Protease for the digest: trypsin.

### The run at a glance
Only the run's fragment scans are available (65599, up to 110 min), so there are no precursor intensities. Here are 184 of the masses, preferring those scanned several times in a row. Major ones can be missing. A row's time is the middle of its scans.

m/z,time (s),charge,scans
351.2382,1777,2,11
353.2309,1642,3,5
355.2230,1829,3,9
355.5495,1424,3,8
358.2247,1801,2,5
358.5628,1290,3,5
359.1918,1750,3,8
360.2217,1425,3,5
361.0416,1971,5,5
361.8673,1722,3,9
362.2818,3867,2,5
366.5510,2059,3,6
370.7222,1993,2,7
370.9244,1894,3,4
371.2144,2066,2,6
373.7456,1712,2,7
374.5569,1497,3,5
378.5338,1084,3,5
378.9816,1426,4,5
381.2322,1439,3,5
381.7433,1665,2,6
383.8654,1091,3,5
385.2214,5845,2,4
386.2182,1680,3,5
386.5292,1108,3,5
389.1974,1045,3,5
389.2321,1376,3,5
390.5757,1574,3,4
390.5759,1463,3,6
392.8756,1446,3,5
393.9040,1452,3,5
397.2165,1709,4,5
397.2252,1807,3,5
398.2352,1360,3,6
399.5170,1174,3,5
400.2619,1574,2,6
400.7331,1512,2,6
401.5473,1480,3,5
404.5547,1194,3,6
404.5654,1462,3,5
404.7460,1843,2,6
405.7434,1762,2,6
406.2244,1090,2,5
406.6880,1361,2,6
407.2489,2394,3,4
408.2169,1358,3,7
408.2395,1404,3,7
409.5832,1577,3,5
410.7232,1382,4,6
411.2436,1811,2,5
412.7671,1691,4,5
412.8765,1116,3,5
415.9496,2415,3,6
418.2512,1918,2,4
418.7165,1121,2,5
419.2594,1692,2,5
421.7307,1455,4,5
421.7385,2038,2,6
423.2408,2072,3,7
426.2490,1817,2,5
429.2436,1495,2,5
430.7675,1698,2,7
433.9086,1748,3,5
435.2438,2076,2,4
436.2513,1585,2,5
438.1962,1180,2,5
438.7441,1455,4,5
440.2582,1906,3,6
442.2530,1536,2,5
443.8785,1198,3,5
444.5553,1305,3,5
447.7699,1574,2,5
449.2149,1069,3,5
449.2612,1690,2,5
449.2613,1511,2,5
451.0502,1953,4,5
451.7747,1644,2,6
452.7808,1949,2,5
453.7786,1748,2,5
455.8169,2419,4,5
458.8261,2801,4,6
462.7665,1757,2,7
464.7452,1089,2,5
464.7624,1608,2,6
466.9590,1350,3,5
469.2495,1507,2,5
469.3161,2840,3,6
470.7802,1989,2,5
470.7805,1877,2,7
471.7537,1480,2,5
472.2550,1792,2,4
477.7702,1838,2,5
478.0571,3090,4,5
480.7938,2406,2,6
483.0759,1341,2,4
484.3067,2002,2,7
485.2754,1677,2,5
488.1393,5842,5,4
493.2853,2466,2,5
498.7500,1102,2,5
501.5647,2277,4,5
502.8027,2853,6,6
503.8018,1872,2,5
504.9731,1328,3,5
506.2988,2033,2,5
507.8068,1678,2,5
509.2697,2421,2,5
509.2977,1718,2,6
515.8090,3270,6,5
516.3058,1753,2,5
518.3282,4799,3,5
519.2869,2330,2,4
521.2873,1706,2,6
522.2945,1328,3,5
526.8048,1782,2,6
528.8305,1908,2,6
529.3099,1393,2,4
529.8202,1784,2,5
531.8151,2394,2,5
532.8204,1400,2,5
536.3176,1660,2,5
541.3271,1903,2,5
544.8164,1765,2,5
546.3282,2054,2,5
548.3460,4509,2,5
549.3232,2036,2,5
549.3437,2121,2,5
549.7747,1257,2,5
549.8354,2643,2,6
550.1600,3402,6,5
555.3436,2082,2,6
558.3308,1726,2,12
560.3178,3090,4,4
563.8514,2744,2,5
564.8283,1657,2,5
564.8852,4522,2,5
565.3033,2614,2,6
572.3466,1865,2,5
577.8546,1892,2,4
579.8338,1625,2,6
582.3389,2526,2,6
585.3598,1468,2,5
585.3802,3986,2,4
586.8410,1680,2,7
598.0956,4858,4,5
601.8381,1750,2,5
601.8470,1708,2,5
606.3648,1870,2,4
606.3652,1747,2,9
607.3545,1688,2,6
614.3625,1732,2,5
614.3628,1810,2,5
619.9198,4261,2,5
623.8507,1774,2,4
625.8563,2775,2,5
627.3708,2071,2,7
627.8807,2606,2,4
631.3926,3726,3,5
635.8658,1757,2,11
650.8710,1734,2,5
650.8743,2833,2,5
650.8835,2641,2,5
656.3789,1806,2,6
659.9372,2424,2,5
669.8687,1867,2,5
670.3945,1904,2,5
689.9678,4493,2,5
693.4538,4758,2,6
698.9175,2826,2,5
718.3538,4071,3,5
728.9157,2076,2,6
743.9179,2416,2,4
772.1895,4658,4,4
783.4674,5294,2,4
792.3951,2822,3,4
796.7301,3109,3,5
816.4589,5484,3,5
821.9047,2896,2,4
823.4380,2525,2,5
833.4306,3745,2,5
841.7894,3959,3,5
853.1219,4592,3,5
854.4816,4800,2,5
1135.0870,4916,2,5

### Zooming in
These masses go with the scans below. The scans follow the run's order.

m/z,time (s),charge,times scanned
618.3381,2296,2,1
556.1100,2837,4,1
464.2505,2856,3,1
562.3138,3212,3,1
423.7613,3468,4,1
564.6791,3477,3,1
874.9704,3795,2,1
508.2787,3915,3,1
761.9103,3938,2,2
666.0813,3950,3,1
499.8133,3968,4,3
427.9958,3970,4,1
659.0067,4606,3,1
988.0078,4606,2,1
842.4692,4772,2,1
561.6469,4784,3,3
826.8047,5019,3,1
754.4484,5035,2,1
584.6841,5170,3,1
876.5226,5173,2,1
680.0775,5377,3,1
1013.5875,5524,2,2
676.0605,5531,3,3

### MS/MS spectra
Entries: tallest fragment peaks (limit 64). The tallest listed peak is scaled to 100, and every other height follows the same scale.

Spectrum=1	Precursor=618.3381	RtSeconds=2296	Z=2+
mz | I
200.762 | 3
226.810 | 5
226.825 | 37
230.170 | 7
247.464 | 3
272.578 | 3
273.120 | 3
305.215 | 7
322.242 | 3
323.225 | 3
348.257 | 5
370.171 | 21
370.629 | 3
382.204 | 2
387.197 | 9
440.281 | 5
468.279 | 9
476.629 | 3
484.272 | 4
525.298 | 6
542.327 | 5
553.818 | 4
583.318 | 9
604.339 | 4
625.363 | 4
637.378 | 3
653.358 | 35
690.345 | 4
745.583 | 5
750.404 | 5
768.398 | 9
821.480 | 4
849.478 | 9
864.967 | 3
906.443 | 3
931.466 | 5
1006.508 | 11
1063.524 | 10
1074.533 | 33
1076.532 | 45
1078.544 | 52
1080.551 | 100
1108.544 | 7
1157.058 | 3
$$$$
Hits:
- [TMTpro]-YGQPVPDR [good]
Explained peaks: 273.120 y2-17, 305.215 cleaved tag, 370.171 y3-17, 387.197 y3, 440.281 a1, 468.279 b1, 525.298 b2, 583.318 y5, 625.363 a3, 653.358 b3, 750.404 b4, 768.398 y7, 821.480 a5, 849.478 b5

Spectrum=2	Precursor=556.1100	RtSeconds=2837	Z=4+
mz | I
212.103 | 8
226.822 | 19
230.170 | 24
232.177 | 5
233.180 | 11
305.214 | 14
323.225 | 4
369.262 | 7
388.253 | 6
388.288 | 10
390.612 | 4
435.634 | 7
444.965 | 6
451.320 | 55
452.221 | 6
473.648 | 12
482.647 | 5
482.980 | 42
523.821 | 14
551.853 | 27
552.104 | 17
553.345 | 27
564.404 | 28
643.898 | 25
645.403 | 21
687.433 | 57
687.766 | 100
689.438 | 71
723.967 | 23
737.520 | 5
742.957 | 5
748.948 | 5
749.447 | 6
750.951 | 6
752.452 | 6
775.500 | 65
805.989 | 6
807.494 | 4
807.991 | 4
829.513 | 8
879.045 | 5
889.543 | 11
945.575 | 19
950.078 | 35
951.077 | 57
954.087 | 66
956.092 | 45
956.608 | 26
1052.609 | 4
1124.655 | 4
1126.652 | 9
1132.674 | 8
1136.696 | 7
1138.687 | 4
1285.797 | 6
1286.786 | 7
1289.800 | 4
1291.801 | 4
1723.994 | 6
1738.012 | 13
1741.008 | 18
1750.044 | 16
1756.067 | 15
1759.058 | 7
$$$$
Hits:
- [TMTpro]-K[TMTpro]K[TMTpro]YNPNLK[TMTpro] [firm]
Explained peaks: 305.214 cleaved tag, 369.262 b1(2+), 388.253 y4(2+), 390.612 b2(3+), 444.965 b3(3+), 451.320 y1, 482.980 b4(3+), 551.853 parent-17(4+), 552.104 parent-17(4+)+i, 553.345 b6(3+), 564.404 y2, 723.967 b4(2+), 737.520 b1, 742.957 y7(2+), 775.500 y4, 829.513 b6(2+), 889.543 y5, 1052.609 y6

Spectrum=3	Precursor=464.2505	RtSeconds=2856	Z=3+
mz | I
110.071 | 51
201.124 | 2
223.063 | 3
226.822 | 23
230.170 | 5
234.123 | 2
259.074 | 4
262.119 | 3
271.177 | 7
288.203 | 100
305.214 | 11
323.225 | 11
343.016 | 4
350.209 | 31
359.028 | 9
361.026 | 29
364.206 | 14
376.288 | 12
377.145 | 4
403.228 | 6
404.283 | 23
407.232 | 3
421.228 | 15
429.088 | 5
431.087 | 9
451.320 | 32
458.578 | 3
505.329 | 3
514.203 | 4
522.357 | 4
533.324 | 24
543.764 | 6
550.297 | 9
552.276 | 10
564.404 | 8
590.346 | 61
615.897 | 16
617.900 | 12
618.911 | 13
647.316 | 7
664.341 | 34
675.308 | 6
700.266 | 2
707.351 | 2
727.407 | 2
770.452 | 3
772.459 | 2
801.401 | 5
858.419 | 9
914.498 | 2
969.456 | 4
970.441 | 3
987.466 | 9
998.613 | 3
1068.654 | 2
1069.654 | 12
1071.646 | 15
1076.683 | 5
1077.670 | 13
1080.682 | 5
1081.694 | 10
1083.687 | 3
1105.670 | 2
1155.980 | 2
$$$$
Hits:
- [TMTpro]-VEGHNFDIR [firm]
Explained peaks: 110.071 imm. H, 234.123 internal-NF-28, 262.119 internal-NF, 271.177 y2-17, 288.203 y2, 305.214 cleaved tag, 364.206 b4(2+), 376.288 a1, 377.145 internal-NFD, 403.228 y3, 404.283 b1, 421.228 b5(2+), 458.578 parent-17(3+), 505.329 a2, 514.203 internal-HNFD, 533.324 b2, 543.764 b7-17(2+), 550.297 y4, 552.276 b7(2+), 590.346 b3, 647.316 y5-17, 664.341 y5, 727.407 b4, 801.401 y6, 858.419 y7, 969.456 y8-18, 970.441 y8-17, 987.466 y8

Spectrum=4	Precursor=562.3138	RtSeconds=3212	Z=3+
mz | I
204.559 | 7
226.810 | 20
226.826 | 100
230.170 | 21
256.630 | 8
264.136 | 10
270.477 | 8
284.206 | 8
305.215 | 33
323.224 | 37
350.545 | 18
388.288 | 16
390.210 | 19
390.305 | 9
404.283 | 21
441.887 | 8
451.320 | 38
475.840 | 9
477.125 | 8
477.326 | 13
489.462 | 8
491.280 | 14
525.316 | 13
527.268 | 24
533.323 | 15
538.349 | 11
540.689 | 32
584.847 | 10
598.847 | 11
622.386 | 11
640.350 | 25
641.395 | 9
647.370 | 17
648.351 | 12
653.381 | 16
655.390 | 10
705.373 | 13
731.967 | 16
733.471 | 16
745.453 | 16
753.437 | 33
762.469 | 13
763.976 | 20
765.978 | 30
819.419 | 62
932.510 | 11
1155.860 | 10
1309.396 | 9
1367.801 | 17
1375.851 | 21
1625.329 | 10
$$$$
Hits:
- [TMTpro]-VEN[Deamidated]GNIILHTNR [good]
Explained peaks: 264.136 y4(2+), 305.215 cleaved tag, 390.210 y3, 404.283 b1, 527.268 y4, 533.323 b2, 640.350 y5, 648.351 b3, 705.373 b4, 753.437 y6, 819.419 b5, 932.510 b6

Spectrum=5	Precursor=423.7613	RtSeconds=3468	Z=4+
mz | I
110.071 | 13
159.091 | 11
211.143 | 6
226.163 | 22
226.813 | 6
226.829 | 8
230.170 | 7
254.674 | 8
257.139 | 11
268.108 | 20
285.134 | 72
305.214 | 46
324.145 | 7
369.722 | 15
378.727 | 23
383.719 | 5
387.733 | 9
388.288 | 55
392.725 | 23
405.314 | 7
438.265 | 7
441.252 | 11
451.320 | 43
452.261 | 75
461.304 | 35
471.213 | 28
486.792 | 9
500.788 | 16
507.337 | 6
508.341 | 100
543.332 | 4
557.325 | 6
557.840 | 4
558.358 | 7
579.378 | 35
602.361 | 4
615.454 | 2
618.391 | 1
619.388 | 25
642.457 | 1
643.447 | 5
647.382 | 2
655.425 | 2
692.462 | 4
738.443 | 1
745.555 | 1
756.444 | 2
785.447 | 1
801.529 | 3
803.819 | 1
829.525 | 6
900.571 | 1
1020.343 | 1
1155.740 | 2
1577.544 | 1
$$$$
Hits:
- FHWK[TMTpro]PLAGK[TMTpro] [firm]
Explained peaks: 110.071 imm. H, 159.091 imm. W, 211.143 internal-PL, 226.163 y1(2+), 254.674 y2(2+), 257.139 a2, 285.134 b2, 305.214 cleaved tag, 324.145 internal-HW, 451.320 y1, 452.261 b4(2+), 471.213 b3, 500.788 b5(2+), 508.341 y2, 557.325 b6(2+), 579.378 y3, 619.388 internal-WK[TMTpro], 643.447 internal-K[TMTpro]PL, 692.462 y4, 756.444 internal-HWK[TMTpro], 829.525 internal-WK[TMTpro]PL

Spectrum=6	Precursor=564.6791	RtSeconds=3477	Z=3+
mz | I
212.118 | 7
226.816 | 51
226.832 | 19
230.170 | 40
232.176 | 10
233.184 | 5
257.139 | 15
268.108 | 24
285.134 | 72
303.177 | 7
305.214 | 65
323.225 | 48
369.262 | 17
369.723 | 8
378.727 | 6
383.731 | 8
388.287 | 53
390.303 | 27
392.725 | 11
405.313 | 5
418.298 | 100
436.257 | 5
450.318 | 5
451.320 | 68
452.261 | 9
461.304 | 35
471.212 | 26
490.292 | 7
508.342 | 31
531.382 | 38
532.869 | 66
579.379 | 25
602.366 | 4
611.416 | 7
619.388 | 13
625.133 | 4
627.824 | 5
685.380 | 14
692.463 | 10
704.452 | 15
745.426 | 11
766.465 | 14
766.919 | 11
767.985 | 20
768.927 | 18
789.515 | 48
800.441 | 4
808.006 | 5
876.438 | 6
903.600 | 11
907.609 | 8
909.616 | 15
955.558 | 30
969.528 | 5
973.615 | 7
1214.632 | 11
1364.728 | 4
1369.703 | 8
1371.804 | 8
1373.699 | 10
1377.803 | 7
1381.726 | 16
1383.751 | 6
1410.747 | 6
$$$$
The same neutral mass as scan 5, at another charge and at about the same time. Recurring here: scan 5's b2, b3, b4(2+), y1, y2, y3 and y4.
Hits:
- FHWK[TMTpro]PLAGK[TMTpro] [firm]
Explained peaks: 257.139 a2, 285.134 b2, 305.214 cleaved tag, 451.320 y1, 452.261 b4(2+), 471.212 b3, 508.342 y2, 579.379 y3, 611.416 y6(2+), 692.463 y4, 704.452 y7(2+), 789.515 y5

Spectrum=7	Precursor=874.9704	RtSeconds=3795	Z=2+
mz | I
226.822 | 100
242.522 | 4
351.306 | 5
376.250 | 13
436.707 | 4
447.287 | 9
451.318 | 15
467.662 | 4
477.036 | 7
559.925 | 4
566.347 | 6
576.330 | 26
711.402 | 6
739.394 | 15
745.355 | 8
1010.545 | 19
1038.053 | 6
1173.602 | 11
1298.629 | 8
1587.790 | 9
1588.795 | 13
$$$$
Hits:
- [TMTpro]-AAEYPFEADK[TMTpro] [firm]
Explained peaks: 376.250 b1, 447.287 b2, 451.318 y1, 566.347 y2, 576.330 b3, 711.402 a4, 739.394 b4, 1010.545 y6, 1173.602 y7, 1298.629 b9

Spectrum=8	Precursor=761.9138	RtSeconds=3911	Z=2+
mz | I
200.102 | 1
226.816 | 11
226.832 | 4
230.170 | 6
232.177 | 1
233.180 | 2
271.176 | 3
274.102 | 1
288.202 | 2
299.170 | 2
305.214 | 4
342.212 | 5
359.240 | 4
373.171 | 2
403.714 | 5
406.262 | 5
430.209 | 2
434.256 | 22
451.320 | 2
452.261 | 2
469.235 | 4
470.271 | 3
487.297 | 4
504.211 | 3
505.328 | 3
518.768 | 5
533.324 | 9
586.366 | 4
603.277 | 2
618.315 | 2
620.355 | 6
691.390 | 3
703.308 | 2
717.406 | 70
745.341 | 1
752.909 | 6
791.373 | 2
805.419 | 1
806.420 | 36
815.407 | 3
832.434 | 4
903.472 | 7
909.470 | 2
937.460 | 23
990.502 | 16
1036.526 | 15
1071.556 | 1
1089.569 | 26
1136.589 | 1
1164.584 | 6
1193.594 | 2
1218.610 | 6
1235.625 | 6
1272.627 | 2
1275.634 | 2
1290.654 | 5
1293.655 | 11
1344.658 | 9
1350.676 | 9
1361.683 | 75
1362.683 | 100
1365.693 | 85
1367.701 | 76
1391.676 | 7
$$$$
Hits:
- [TMTpro]-EVSADMVQALR [firm]
Explained peaks: 271.176 y2-17, 274.102 internal-SAD, 288.202 y2, 299.170 internal-VQA, 305.214 cleaved tag, 342.212 y3-17, 359.240 y3, 373.171 internal-VSAD, 406.262 a1, 430.209 internal-MVQA, 434.256 b1, 470.271 y4-17, 487.297 y4, 505.328 a2, 533.324 b2, 586.366 y5, 620.355 b3, 691.390 b4, 717.406 y6, 752.909 parent-18(2+), 806.420 b5, 815.407 y7-17, 832.434 y7, 903.472 y8, 909.470 a6, 937.460 b6, 990.502 y9, 1036.526 b7, 1071.556 y10-18, 1089.569 y10, 1136.589 a8, 1164.584 b8, 1235.625 b9

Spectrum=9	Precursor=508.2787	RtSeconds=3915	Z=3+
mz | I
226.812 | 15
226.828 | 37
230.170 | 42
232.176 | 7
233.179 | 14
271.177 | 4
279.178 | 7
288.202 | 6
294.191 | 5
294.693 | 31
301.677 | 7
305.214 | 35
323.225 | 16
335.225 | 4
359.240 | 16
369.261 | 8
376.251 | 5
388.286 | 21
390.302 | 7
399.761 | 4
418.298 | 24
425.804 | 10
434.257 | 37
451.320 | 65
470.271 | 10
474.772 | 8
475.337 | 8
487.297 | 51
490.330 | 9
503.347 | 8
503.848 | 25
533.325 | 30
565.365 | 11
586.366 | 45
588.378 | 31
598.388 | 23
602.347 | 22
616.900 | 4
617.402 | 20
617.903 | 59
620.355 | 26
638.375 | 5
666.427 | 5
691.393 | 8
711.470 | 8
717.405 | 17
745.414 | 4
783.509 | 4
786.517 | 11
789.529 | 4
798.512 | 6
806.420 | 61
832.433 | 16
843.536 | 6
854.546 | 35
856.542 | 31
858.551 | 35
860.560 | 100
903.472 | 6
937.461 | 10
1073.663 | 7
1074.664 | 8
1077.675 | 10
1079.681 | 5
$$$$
Same neutral mass as scan 8, in a different charge state and at about the same time. The peaks in common include scan 8's b6, y2, y3, y4, y5, y6, y7 and y8.
Hits:
- [TMTpro]-EVSADMVQALR [firm]
Explained peaks: 271.177 y2-17, 288.202 y2, 305.214 cleaved tag, 359.240 y3, 434.257 b1, 470.271 y4-17, 487.297 y4, 533.325 b2, 586.366 y5, 602.347 b3-18, 620.355 b3, 691.393 b4, 717.405 y6, 806.420 b5, 832.433 y7, 903.472 y8, 937.461 b6

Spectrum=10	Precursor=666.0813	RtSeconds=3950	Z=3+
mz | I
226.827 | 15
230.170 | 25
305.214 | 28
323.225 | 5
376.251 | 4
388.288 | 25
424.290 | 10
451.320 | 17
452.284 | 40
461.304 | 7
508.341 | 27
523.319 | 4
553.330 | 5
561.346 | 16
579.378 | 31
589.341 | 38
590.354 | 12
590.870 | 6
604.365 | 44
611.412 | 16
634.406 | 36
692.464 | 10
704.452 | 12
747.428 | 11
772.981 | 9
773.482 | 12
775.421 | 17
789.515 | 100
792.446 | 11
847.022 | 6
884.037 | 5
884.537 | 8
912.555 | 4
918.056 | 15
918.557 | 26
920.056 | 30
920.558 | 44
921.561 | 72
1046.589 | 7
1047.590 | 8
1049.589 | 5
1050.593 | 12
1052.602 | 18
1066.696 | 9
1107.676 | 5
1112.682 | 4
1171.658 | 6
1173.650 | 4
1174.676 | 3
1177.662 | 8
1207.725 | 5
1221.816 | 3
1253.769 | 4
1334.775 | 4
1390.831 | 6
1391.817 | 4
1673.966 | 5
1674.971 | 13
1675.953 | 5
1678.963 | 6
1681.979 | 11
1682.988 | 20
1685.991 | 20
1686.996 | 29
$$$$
Relative to scan 5, the neutral mass is about 304.21 Da heavier. The peaks in common include that scan's y1, y2, y3 and y4. Moved by the same mass, divided by the ion's charge: that scan's b2 to 589.341, b3 to 775.421, b4(2+) to 604.365.
Hits:
- [TMTpro]-FHWK[TMTpro]PLAGK[TMTpro] [firm]
Explained peaks: 305.214 cleaved tag, 424.290 a1, 451.320 y1, 452.284 b1, 508.341 y2, 561.346 a2, 579.378 y3, 589.341 b2, 604.365 b4(2+), 611.412 y6(2+), 692.464 y4, 704.452 y7(2+), 747.428 a3, 772.981 y8(2+), 773.482 y8(2+)+i, 775.421 b3, 789.515 y5, 1207.725 b4, 1221.816 y6

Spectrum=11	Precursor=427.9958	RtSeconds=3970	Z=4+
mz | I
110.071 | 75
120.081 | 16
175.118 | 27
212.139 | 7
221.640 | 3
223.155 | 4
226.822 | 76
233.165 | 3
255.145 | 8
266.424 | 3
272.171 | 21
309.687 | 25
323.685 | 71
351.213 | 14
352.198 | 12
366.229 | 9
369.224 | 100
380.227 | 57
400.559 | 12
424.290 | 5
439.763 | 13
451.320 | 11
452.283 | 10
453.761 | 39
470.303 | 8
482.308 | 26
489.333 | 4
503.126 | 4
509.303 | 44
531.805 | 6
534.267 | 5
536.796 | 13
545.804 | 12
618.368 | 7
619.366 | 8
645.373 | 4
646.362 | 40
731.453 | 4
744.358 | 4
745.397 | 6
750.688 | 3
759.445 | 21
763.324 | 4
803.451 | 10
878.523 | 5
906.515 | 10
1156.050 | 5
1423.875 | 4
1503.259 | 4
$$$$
Hits:
- [TMTpro]-FGHLFPSHLPPR [firm]
Explained peaks: 110.071 imm. H, 120.081 imm. F, 175.118 y1, 255.145 y2-17, 272.171 y2, 323.685 b3(2+), 351.213 y3-18, 352.198 y3-17, 369.224 y3, 380.227 b4(2+), 424.290 a1, 452.283 b1, 453.761 b5(2+), 482.308 y4, 509.303 b2, 536.796 b7-18(2+), 545.804 b7(2+), 618.368 a3, 619.366 y5, 646.362 b3, 731.453 a4, 759.445 b4, 803.451 y7, 878.523 a5, 906.515 b5

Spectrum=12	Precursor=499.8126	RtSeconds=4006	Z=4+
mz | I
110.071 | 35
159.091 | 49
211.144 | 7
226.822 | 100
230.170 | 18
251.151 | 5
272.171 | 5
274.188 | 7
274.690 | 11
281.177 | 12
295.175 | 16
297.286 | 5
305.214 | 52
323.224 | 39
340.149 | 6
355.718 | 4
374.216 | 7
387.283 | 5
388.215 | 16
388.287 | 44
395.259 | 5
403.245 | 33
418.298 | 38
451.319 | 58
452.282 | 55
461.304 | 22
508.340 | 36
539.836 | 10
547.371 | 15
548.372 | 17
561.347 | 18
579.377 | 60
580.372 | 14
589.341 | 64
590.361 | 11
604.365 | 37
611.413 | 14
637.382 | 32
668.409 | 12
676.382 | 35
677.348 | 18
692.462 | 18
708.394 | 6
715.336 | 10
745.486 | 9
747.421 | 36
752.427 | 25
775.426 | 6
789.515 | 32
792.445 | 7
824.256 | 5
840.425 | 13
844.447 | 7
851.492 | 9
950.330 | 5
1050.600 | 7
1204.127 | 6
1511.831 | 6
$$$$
Same neutral mass as scan 10, at another charge. Shared peaks include that scan's b3, b4(2+), y1, y2, y3, y4, y5 and y6(2+).
Hits:
- [TMTpro]-FHWK[TMTpro]PLAGK[TMTpro] [firm]
Explained peaks: 110.071 imm. H, 159.091 imm. W, 211.144 internal-PL, 295.175 b2(2+), 305.214 cleaved tag, 388.215 b3(2+), 395.259 y5(2+), 403.245 b4(3+), 451.319 y1, 452.282 b1, 508.340 y2, 561.347 a2, 579.377 y3, 589.341 b2, 604.365 b4(2+), 611.413 y6(2+), 692.462 y4, 747.421 a3, 775.426 b3, 789.515 y5

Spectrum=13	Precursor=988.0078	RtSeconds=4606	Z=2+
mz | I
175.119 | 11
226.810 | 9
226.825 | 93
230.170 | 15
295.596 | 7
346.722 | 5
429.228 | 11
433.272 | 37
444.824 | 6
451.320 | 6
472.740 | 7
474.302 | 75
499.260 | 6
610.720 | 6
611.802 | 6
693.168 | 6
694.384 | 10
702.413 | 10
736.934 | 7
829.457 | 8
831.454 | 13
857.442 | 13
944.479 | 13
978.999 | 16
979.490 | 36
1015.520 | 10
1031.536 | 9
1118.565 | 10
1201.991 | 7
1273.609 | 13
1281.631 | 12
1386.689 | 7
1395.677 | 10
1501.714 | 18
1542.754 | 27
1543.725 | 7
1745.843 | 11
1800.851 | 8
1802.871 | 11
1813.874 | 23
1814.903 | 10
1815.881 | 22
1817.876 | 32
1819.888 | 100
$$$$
Hits:
- [TMTpro]-QFNYSAEELDSVIR [firm]
Explained peaks: 175.119 y1, 433.272 b1, 474.302 y4, 694.384 b3, 702.413 y6, 829.457 a4, 831.454 y7, 857.442 b4, 944.479 b5, 978.999 parent-18(2+), 979.490 parent-17(2+), 1015.520 b6, 1031.536 y9, 1118.565 y10, 1273.609 b8, 1281.631 y11, 1386.689 b9, 1395.677 y12, 1501.714 b10, 1542.754 y13

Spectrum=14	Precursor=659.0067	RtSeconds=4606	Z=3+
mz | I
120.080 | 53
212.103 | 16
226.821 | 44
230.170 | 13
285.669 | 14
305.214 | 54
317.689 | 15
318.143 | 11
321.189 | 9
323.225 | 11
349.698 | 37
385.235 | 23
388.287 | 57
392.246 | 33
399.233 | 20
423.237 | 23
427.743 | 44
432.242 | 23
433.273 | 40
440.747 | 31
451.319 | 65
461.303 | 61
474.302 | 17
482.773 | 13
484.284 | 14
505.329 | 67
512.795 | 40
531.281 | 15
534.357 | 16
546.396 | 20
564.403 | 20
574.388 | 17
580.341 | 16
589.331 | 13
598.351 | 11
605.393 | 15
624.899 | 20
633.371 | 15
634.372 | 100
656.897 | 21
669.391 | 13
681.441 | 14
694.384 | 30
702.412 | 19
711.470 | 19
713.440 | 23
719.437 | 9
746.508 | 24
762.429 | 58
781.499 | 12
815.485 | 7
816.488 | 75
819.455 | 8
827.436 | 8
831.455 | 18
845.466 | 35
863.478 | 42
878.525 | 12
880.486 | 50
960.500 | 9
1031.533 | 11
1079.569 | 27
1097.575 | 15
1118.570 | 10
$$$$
Same neutral mass as scan 13, in a different charge state and at about the same time. Shared peaks include that scan's b1, b3, y4, y6, y7, y9 and y10.
Hits:
- [TMTpro]-QFNYSAEELDSVIR [good]
Explained peaks: 120.080 imm. F, 305.214 cleaved tag, 433.273 b1, 474.302 y4, 580.341 b2, 589.331 y5, 694.384 b3, 702.412 y6, 831.455 y7, 960.500 y8, 1031.533 y9, 1118.570 y10
Probably mixed in: [TMTpro]-SIEQTFSIIK[TMTpro]PNAM[Oxidation]K[TMTpro], 4+, precursor 659.64. Ions: 451.319 y1, 505.329 b2, 598.351 y2, 634.372 b3, 669.391 y3, 762.429 b4, 863.478 b5, 880.486 y5, 1097.575 b7

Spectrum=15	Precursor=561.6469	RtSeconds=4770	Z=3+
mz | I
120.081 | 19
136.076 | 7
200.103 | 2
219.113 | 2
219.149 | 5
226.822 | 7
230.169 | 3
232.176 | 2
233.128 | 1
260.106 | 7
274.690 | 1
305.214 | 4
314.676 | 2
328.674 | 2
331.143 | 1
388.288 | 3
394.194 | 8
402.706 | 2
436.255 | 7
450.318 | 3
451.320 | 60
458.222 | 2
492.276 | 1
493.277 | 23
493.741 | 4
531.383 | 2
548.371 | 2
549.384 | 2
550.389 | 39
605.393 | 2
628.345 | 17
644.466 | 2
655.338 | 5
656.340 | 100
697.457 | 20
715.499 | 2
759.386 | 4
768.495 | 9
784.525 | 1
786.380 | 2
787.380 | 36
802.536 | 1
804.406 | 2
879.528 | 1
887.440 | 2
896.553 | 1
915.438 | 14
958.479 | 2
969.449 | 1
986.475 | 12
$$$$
Hits:
- [TMTpro]-MGYMQAFVK[TMTpro] [firm]
Explained peaks: 120.081 imm. F, 136.076 imm. Y, 200.103 internal-QA, 219.113 internal-AF, 260.106 internal-MQ, 305.214 cleaved tag, 331.143 internal-MQA, 436.255 b1, 451.320 y1, 493.277 b2, 550.389 y2, 628.345 a3, 656.340 b3, 697.457 y3, 759.386 a4, 768.495 y4, 787.380 b4, 879.528 y5-17, 887.440 a5, 896.553 y5, 915.438 b5, 958.479 a6, 969.449 b6-17, 986.475 b6

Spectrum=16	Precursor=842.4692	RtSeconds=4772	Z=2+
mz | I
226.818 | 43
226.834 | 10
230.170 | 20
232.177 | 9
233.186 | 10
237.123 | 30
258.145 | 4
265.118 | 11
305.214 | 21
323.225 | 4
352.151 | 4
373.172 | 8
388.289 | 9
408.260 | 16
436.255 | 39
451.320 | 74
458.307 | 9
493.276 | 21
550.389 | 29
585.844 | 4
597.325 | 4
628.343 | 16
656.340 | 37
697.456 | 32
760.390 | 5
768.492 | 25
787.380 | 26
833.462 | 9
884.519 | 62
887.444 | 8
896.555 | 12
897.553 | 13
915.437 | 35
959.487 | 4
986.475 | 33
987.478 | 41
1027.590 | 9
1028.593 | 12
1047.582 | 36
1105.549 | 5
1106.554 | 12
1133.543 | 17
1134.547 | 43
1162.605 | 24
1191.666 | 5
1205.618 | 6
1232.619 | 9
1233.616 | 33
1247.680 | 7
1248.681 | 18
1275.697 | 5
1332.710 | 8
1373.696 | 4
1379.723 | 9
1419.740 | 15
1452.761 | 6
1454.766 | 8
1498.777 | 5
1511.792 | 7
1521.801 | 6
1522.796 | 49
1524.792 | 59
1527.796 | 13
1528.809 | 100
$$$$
Hits:
- [TMTpro]-MGYMQAFVK[TMTpro] with an M+1 precursor [firm]
Explained peaks: 305.214 cleaved tag, 408.260 a1, 436.255 b1, 451.320 y1, 493.276 b2, 550.389 y2, 628.343 a3, 656.340 b3, 697.456 y3, 768.492 y4, 787.380 b4, 887.444 a5, 896.555 y5, 897.553 y5+i, 915.437 b5, 986.475 b6, 987.478 b6+i, 1027.590 y6, 1028.593 y6+i, 1105.549 a7, 1106.554 a7+i, 1133.543 b7, 1134.547 b7+i, 1232.619 b8, 1233.616 b8+i, 1247.680 y8, 1248.681 y8+i

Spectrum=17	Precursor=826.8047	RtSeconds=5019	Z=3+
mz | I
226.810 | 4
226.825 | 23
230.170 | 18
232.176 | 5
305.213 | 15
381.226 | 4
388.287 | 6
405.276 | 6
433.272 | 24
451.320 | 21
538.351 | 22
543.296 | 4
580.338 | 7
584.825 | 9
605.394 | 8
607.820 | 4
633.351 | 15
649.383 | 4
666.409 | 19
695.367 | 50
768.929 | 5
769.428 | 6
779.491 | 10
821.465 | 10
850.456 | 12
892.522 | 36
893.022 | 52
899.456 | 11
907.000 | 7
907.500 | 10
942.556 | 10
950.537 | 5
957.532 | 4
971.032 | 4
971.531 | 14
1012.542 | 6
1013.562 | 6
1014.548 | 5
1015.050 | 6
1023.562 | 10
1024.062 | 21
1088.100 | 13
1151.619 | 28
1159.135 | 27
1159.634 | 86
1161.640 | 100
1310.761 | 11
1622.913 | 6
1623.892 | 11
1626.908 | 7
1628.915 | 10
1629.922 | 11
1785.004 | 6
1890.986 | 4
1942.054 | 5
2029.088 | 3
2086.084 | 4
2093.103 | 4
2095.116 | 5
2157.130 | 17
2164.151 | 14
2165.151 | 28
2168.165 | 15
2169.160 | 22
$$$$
Hits:
- [TMTpro]-QFDFGLRPSLAYLQSK[TMTpro] [fair]
- [TMTpro]-QFDFGLRPSIAYLQSK[TMTpro] [speculative]
Explained peaks (top candidate): 305.213 cleaved tag, 405.276 a1, 433.272 b1, 451.320 y1, 538.351 y2, 580.338 b2, 584.825 b7(2+), 633.351 b8(2+), 649.383 y3-17, 666.409 y3, 695.367 b3, 768.929 b11(2+), 769.428 b11(2+)+i, 779.491 y4, 850.456 b12(2+), 892.522 y13(2+), 893.022 y13(2+)+i, 899.456 b5, 907.000 b13(2+), 907.500 b13(2+)+i, 942.556 y5, 971.032 b14(2+), 1012.542 b6, 1014.548 b15(2+), 1015.050 y15-17(2+), 1023.562 y15(2+), 1024.062 y15(2+)+i, 1151.619 b7-17, 1310.761 y9, 2029.088 y15-17

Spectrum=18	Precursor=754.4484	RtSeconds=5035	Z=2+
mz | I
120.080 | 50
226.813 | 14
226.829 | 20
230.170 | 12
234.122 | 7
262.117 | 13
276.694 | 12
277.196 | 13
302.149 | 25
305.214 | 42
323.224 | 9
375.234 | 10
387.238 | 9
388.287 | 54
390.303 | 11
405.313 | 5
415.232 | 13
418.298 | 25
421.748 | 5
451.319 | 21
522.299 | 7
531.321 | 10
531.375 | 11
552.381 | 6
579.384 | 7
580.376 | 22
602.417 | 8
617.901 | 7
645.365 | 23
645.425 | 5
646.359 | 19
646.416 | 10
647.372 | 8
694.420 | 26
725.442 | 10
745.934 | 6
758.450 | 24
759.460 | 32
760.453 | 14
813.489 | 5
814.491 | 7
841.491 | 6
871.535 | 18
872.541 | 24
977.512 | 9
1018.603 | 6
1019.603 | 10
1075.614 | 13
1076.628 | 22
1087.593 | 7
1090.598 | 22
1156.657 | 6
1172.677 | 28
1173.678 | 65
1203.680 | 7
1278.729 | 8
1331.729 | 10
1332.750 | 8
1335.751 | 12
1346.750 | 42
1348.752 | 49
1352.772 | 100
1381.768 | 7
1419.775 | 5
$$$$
Hits:
- [TMTpro]-ILNNINFSLR [firm]
Explained peaks: 120.080 imm. F, 305.214 cleaved tag, 375.234 y3, 390.303 a1, 418.298 b1, 522.299 y4, 531.375 b2, 645.425 b3, 745.934 parent-17(2+), 759.460 b4, 872.541 b5, 977.512 y8, 1090.598 y9, 1203.680 b8-17

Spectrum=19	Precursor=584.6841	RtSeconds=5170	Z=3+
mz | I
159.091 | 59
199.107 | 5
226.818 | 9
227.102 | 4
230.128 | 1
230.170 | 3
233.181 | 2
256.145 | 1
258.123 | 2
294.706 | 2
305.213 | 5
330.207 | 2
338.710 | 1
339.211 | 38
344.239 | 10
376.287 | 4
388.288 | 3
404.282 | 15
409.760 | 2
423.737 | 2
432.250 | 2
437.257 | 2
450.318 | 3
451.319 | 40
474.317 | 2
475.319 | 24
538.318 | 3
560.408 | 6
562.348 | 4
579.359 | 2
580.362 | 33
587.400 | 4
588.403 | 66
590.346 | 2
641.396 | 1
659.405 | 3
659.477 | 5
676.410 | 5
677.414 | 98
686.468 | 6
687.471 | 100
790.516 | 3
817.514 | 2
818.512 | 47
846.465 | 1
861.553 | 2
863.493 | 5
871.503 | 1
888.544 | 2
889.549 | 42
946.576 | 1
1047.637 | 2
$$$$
Hits:
- [TMTpro]-VALVMAWPEK[TMTpro] [firm]
Explained peaks: 159.091 imm. W, 199.107 internal-PE-28, 227.102 internal-PE, 230.128 internal-AW-28, 258.123 internal-AW, 305.213 cleaved tag, 330.207 y3-18(2+), 339.211 y3(2+), 376.287 a1, 404.282 b1, 423.737 y4-17(2+), 432.250 y4(2+), 451.319 y1, 475.319 b2, 560.408 a3, 562.348 y2-18, 580.362 y2, 588.403 b3, 659.405 y3-18, 659.477 a4, 677.414 y3, 687.471 b4, 790.516 a5, 818.512 b5, 846.465 y4-17, 861.553 a6, 863.493 y4, 889.549 b6

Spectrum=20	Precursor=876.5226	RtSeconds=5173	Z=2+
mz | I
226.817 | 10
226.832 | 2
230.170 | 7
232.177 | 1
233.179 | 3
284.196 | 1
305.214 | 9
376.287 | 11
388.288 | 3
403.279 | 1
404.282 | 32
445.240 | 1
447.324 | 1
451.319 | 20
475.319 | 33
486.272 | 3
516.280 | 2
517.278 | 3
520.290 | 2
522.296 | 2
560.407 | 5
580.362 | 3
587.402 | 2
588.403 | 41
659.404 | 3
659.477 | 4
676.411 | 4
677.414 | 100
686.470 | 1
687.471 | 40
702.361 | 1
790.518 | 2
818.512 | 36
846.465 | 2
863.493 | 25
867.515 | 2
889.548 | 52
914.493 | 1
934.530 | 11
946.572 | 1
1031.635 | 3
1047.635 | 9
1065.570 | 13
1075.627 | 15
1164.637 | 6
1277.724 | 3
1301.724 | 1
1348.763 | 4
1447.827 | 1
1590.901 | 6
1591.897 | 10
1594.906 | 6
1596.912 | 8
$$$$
Same neutral mass as scan 19, in a different charge state and at about the same time. Shared peaks include that scan's b3, b4, b5, b6, y1, y2, y3 and y4.
Hits:
- [TMTpro]-VALVMAWPEK[TMTpro] [firm]
Explained peaks: 284.196 internal-ALV, 305.214 cleaved tag, 376.287 a1, 404.282 b1, 447.324 a2, 451.319 y1, 475.319 b2, 560.407 a3, 580.362 y2, 588.403 b3, 659.404 y3-18, 659.477 a4, 677.414 y3, 687.471 b4, 790.518 a5, 818.512 b5, 846.465 y4-17, 863.493 y4, 867.515 parent-18(2+), 889.548 b6, 934.530 y5, 1047.635 a7, 1065.570 y6, 1075.627 b7, 1164.637 y7, 1277.724 y8, 1301.724 b9, 1348.763 y9

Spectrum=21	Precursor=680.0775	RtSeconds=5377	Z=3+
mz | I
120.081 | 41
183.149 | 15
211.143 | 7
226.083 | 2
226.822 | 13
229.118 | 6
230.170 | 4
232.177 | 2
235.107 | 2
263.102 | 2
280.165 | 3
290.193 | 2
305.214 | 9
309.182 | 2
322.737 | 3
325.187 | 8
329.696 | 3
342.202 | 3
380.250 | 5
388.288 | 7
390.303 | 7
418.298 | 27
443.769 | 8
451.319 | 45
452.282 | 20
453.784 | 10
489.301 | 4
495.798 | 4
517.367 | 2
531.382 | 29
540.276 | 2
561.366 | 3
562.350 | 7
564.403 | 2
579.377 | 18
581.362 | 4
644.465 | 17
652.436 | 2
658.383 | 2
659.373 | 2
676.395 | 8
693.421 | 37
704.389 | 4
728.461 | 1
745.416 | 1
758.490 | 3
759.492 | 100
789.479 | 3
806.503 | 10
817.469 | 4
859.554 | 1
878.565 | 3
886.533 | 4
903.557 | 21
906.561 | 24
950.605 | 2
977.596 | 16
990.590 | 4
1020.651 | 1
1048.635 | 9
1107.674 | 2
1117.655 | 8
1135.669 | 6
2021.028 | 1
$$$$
Hits:
- [TMTpro]-ILLDFAASPLNQK[TMTpro] [good]
- [TMTpro]-ILLDFAASPINQK[TMTpro] [speculative]
Explained peaks (top candidate): 120.081 imm. F, 183.149 internal-PL-28, 211.143 internal-PL, 229.118 internal-LD, 235.107 internal-DF-28, 263.102 internal-DF, 290.193 y2(2+), 305.214 cleaved tag, 325.187 internal-PLN, 342.202 internal-LLD, 390.303 a1, 418.298 b1, 443.769 y5-17(2+), 451.319 y1, 452.282 y5(2+), 495.798 y6(2+), 531.382 b2, 561.366 y2-18, 562.350 y2-17, 579.377 y2, 644.465 b3, 676.395 y3-17, 693.421 y3, 745.416 y11-18(2+), 759.492 b4, 789.479 y4-17, 806.503 y4, 878.565 a5, 886.533 y5-17, 903.557 y5, 906.561 b5, 977.596 b6, 990.590 y6, 1048.635 b7, 1107.674 a8, 1117.655 b8-18, 1135.669 b8

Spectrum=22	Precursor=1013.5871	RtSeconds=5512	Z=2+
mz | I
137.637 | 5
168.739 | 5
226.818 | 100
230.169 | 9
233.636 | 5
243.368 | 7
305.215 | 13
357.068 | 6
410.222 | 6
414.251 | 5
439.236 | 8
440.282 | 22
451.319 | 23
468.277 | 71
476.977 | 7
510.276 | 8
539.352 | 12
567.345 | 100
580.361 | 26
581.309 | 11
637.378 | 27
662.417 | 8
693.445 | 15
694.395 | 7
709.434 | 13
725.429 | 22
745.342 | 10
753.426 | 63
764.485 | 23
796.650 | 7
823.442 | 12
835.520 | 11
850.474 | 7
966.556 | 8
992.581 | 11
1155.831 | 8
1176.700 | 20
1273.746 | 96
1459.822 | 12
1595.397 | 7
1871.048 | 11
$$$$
Hits:
- [TMTpro]-YVWPPLMAAIEK[TMTpro] [firm]
Explained peaks: 305.215 cleaved tag, 439.236 internal-PPLM, 440.282 a1, 451.319 y1, 468.277 b1, 510.276 internal-PPLMA, 539.352 a2, 567.345 b2, 580.361 y2, 581.309 internal-PPLMAA, 637.378 y9(2+), 693.445 y3, 725.429 a3, 753.426 b3, 764.485 y4, 835.520 y5, 850.474 b4, 966.556 y6, 1176.700 y8, 1273.746 y9, 1459.822 y10

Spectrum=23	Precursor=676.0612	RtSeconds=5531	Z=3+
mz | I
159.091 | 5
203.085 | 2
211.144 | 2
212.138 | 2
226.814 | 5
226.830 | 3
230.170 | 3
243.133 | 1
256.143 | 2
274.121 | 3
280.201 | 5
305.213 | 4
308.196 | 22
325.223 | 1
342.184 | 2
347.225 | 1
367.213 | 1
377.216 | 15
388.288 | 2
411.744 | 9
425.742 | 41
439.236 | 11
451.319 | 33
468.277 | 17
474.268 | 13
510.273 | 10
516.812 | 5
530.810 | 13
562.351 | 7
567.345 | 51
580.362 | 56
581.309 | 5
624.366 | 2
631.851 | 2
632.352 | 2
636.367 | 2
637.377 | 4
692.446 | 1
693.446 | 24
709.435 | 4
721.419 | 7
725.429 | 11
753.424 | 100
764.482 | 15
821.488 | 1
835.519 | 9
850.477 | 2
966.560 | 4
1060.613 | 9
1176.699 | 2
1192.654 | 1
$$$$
The same neutral mass as scan 22, in a different charge state and at about the same time. Recurring here: scan 22's y1, y2, y3, y4, y5, y6, y8 and y9(2+).
Hits:
- [TMTpro]-YVWPPLMAAIEK[TMTpro] [firm]
Explained peaks: 159.091 imm. W, 203.085 internal-MA, 211.144 internal-PL, 243.133 internal-IE, 274.121 internal-MAA, 305.213 cleaved tag, 308.196 internal-PPL, 342.184 internal-PLM, 347.225 y3(2+), 439.236 internal-PPLM, 451.319 y1, 468.277 b1, 510.273 internal-PPLMA, 562.351 y2-18, 567.345 b2, 580.362 y2, 581.309 internal-PPLMAA, 637.377 y9(2+), 693.446 y3, 721.419 y10-18(2+), 725.429 a3, 753.424 b3, 764.482 y4, 835.519 y5, 850.477 b4, 966.560 y6, 1060.613 b6, 1176.699 y8

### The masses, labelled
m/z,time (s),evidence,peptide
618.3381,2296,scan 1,[TMTpro]-YGQPVPDR
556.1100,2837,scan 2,[TMTpro]-K[TMTpro]K[TMTpro]YNPNLK[TMTpro]
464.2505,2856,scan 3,[TMTpro]-VEGHNFDIR
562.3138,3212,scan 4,[TMTpro]-VEN[Deamidated]GNIILHTNR
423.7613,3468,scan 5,FHWK[TMTpro]PLAGK[TMTpro]
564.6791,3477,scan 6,FHWK[TMTpro]PLAGK[TMTpro]
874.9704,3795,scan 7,[TMTpro]-AAEYPFEADK[TMTpro]
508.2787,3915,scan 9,[TMTpro]-EVSADMVQALR
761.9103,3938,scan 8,[TMTpro]-EVSADMVQALR
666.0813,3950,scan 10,[TMTpro]-FHWK[TMTpro]PLAGK[TMTpro]
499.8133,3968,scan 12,[TMTpro]-FHWK[TMTpro]PLAGK[TMTpro]
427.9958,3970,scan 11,[TMTpro]-FGHLFPSHLPPR
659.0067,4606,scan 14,[TMTpro]-QFNYSAEELDSVIR
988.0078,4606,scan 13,[TMTpro]-QFNYSAEELDSVIR
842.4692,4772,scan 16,[TMTpro]-MGYMQAFVK[TMTpro] with an M+1 precursor
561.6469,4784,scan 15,[TMTpro]-MGYMQAFVK[TMTpro]
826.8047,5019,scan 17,[TMTpro]-QFDFGLRPSLAYLQSK[TMTpro] (I or L uncertain)
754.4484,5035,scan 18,[TMTpro]-ILNNINFSLR
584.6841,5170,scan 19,[TMTpro]-VALVMAWPEK[TMTpro]
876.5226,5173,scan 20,[TMTpro]-VALVMAWPEK[TMTpro]
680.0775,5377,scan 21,[TMTpro]-ILLDFAASPLNQK[TMTpro]
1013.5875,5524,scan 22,[TMTpro]-YVWPPLMAAIEK[TMTpro]
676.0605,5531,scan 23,[TMTpro]-YVWPPLMAAIEK[TMTpro]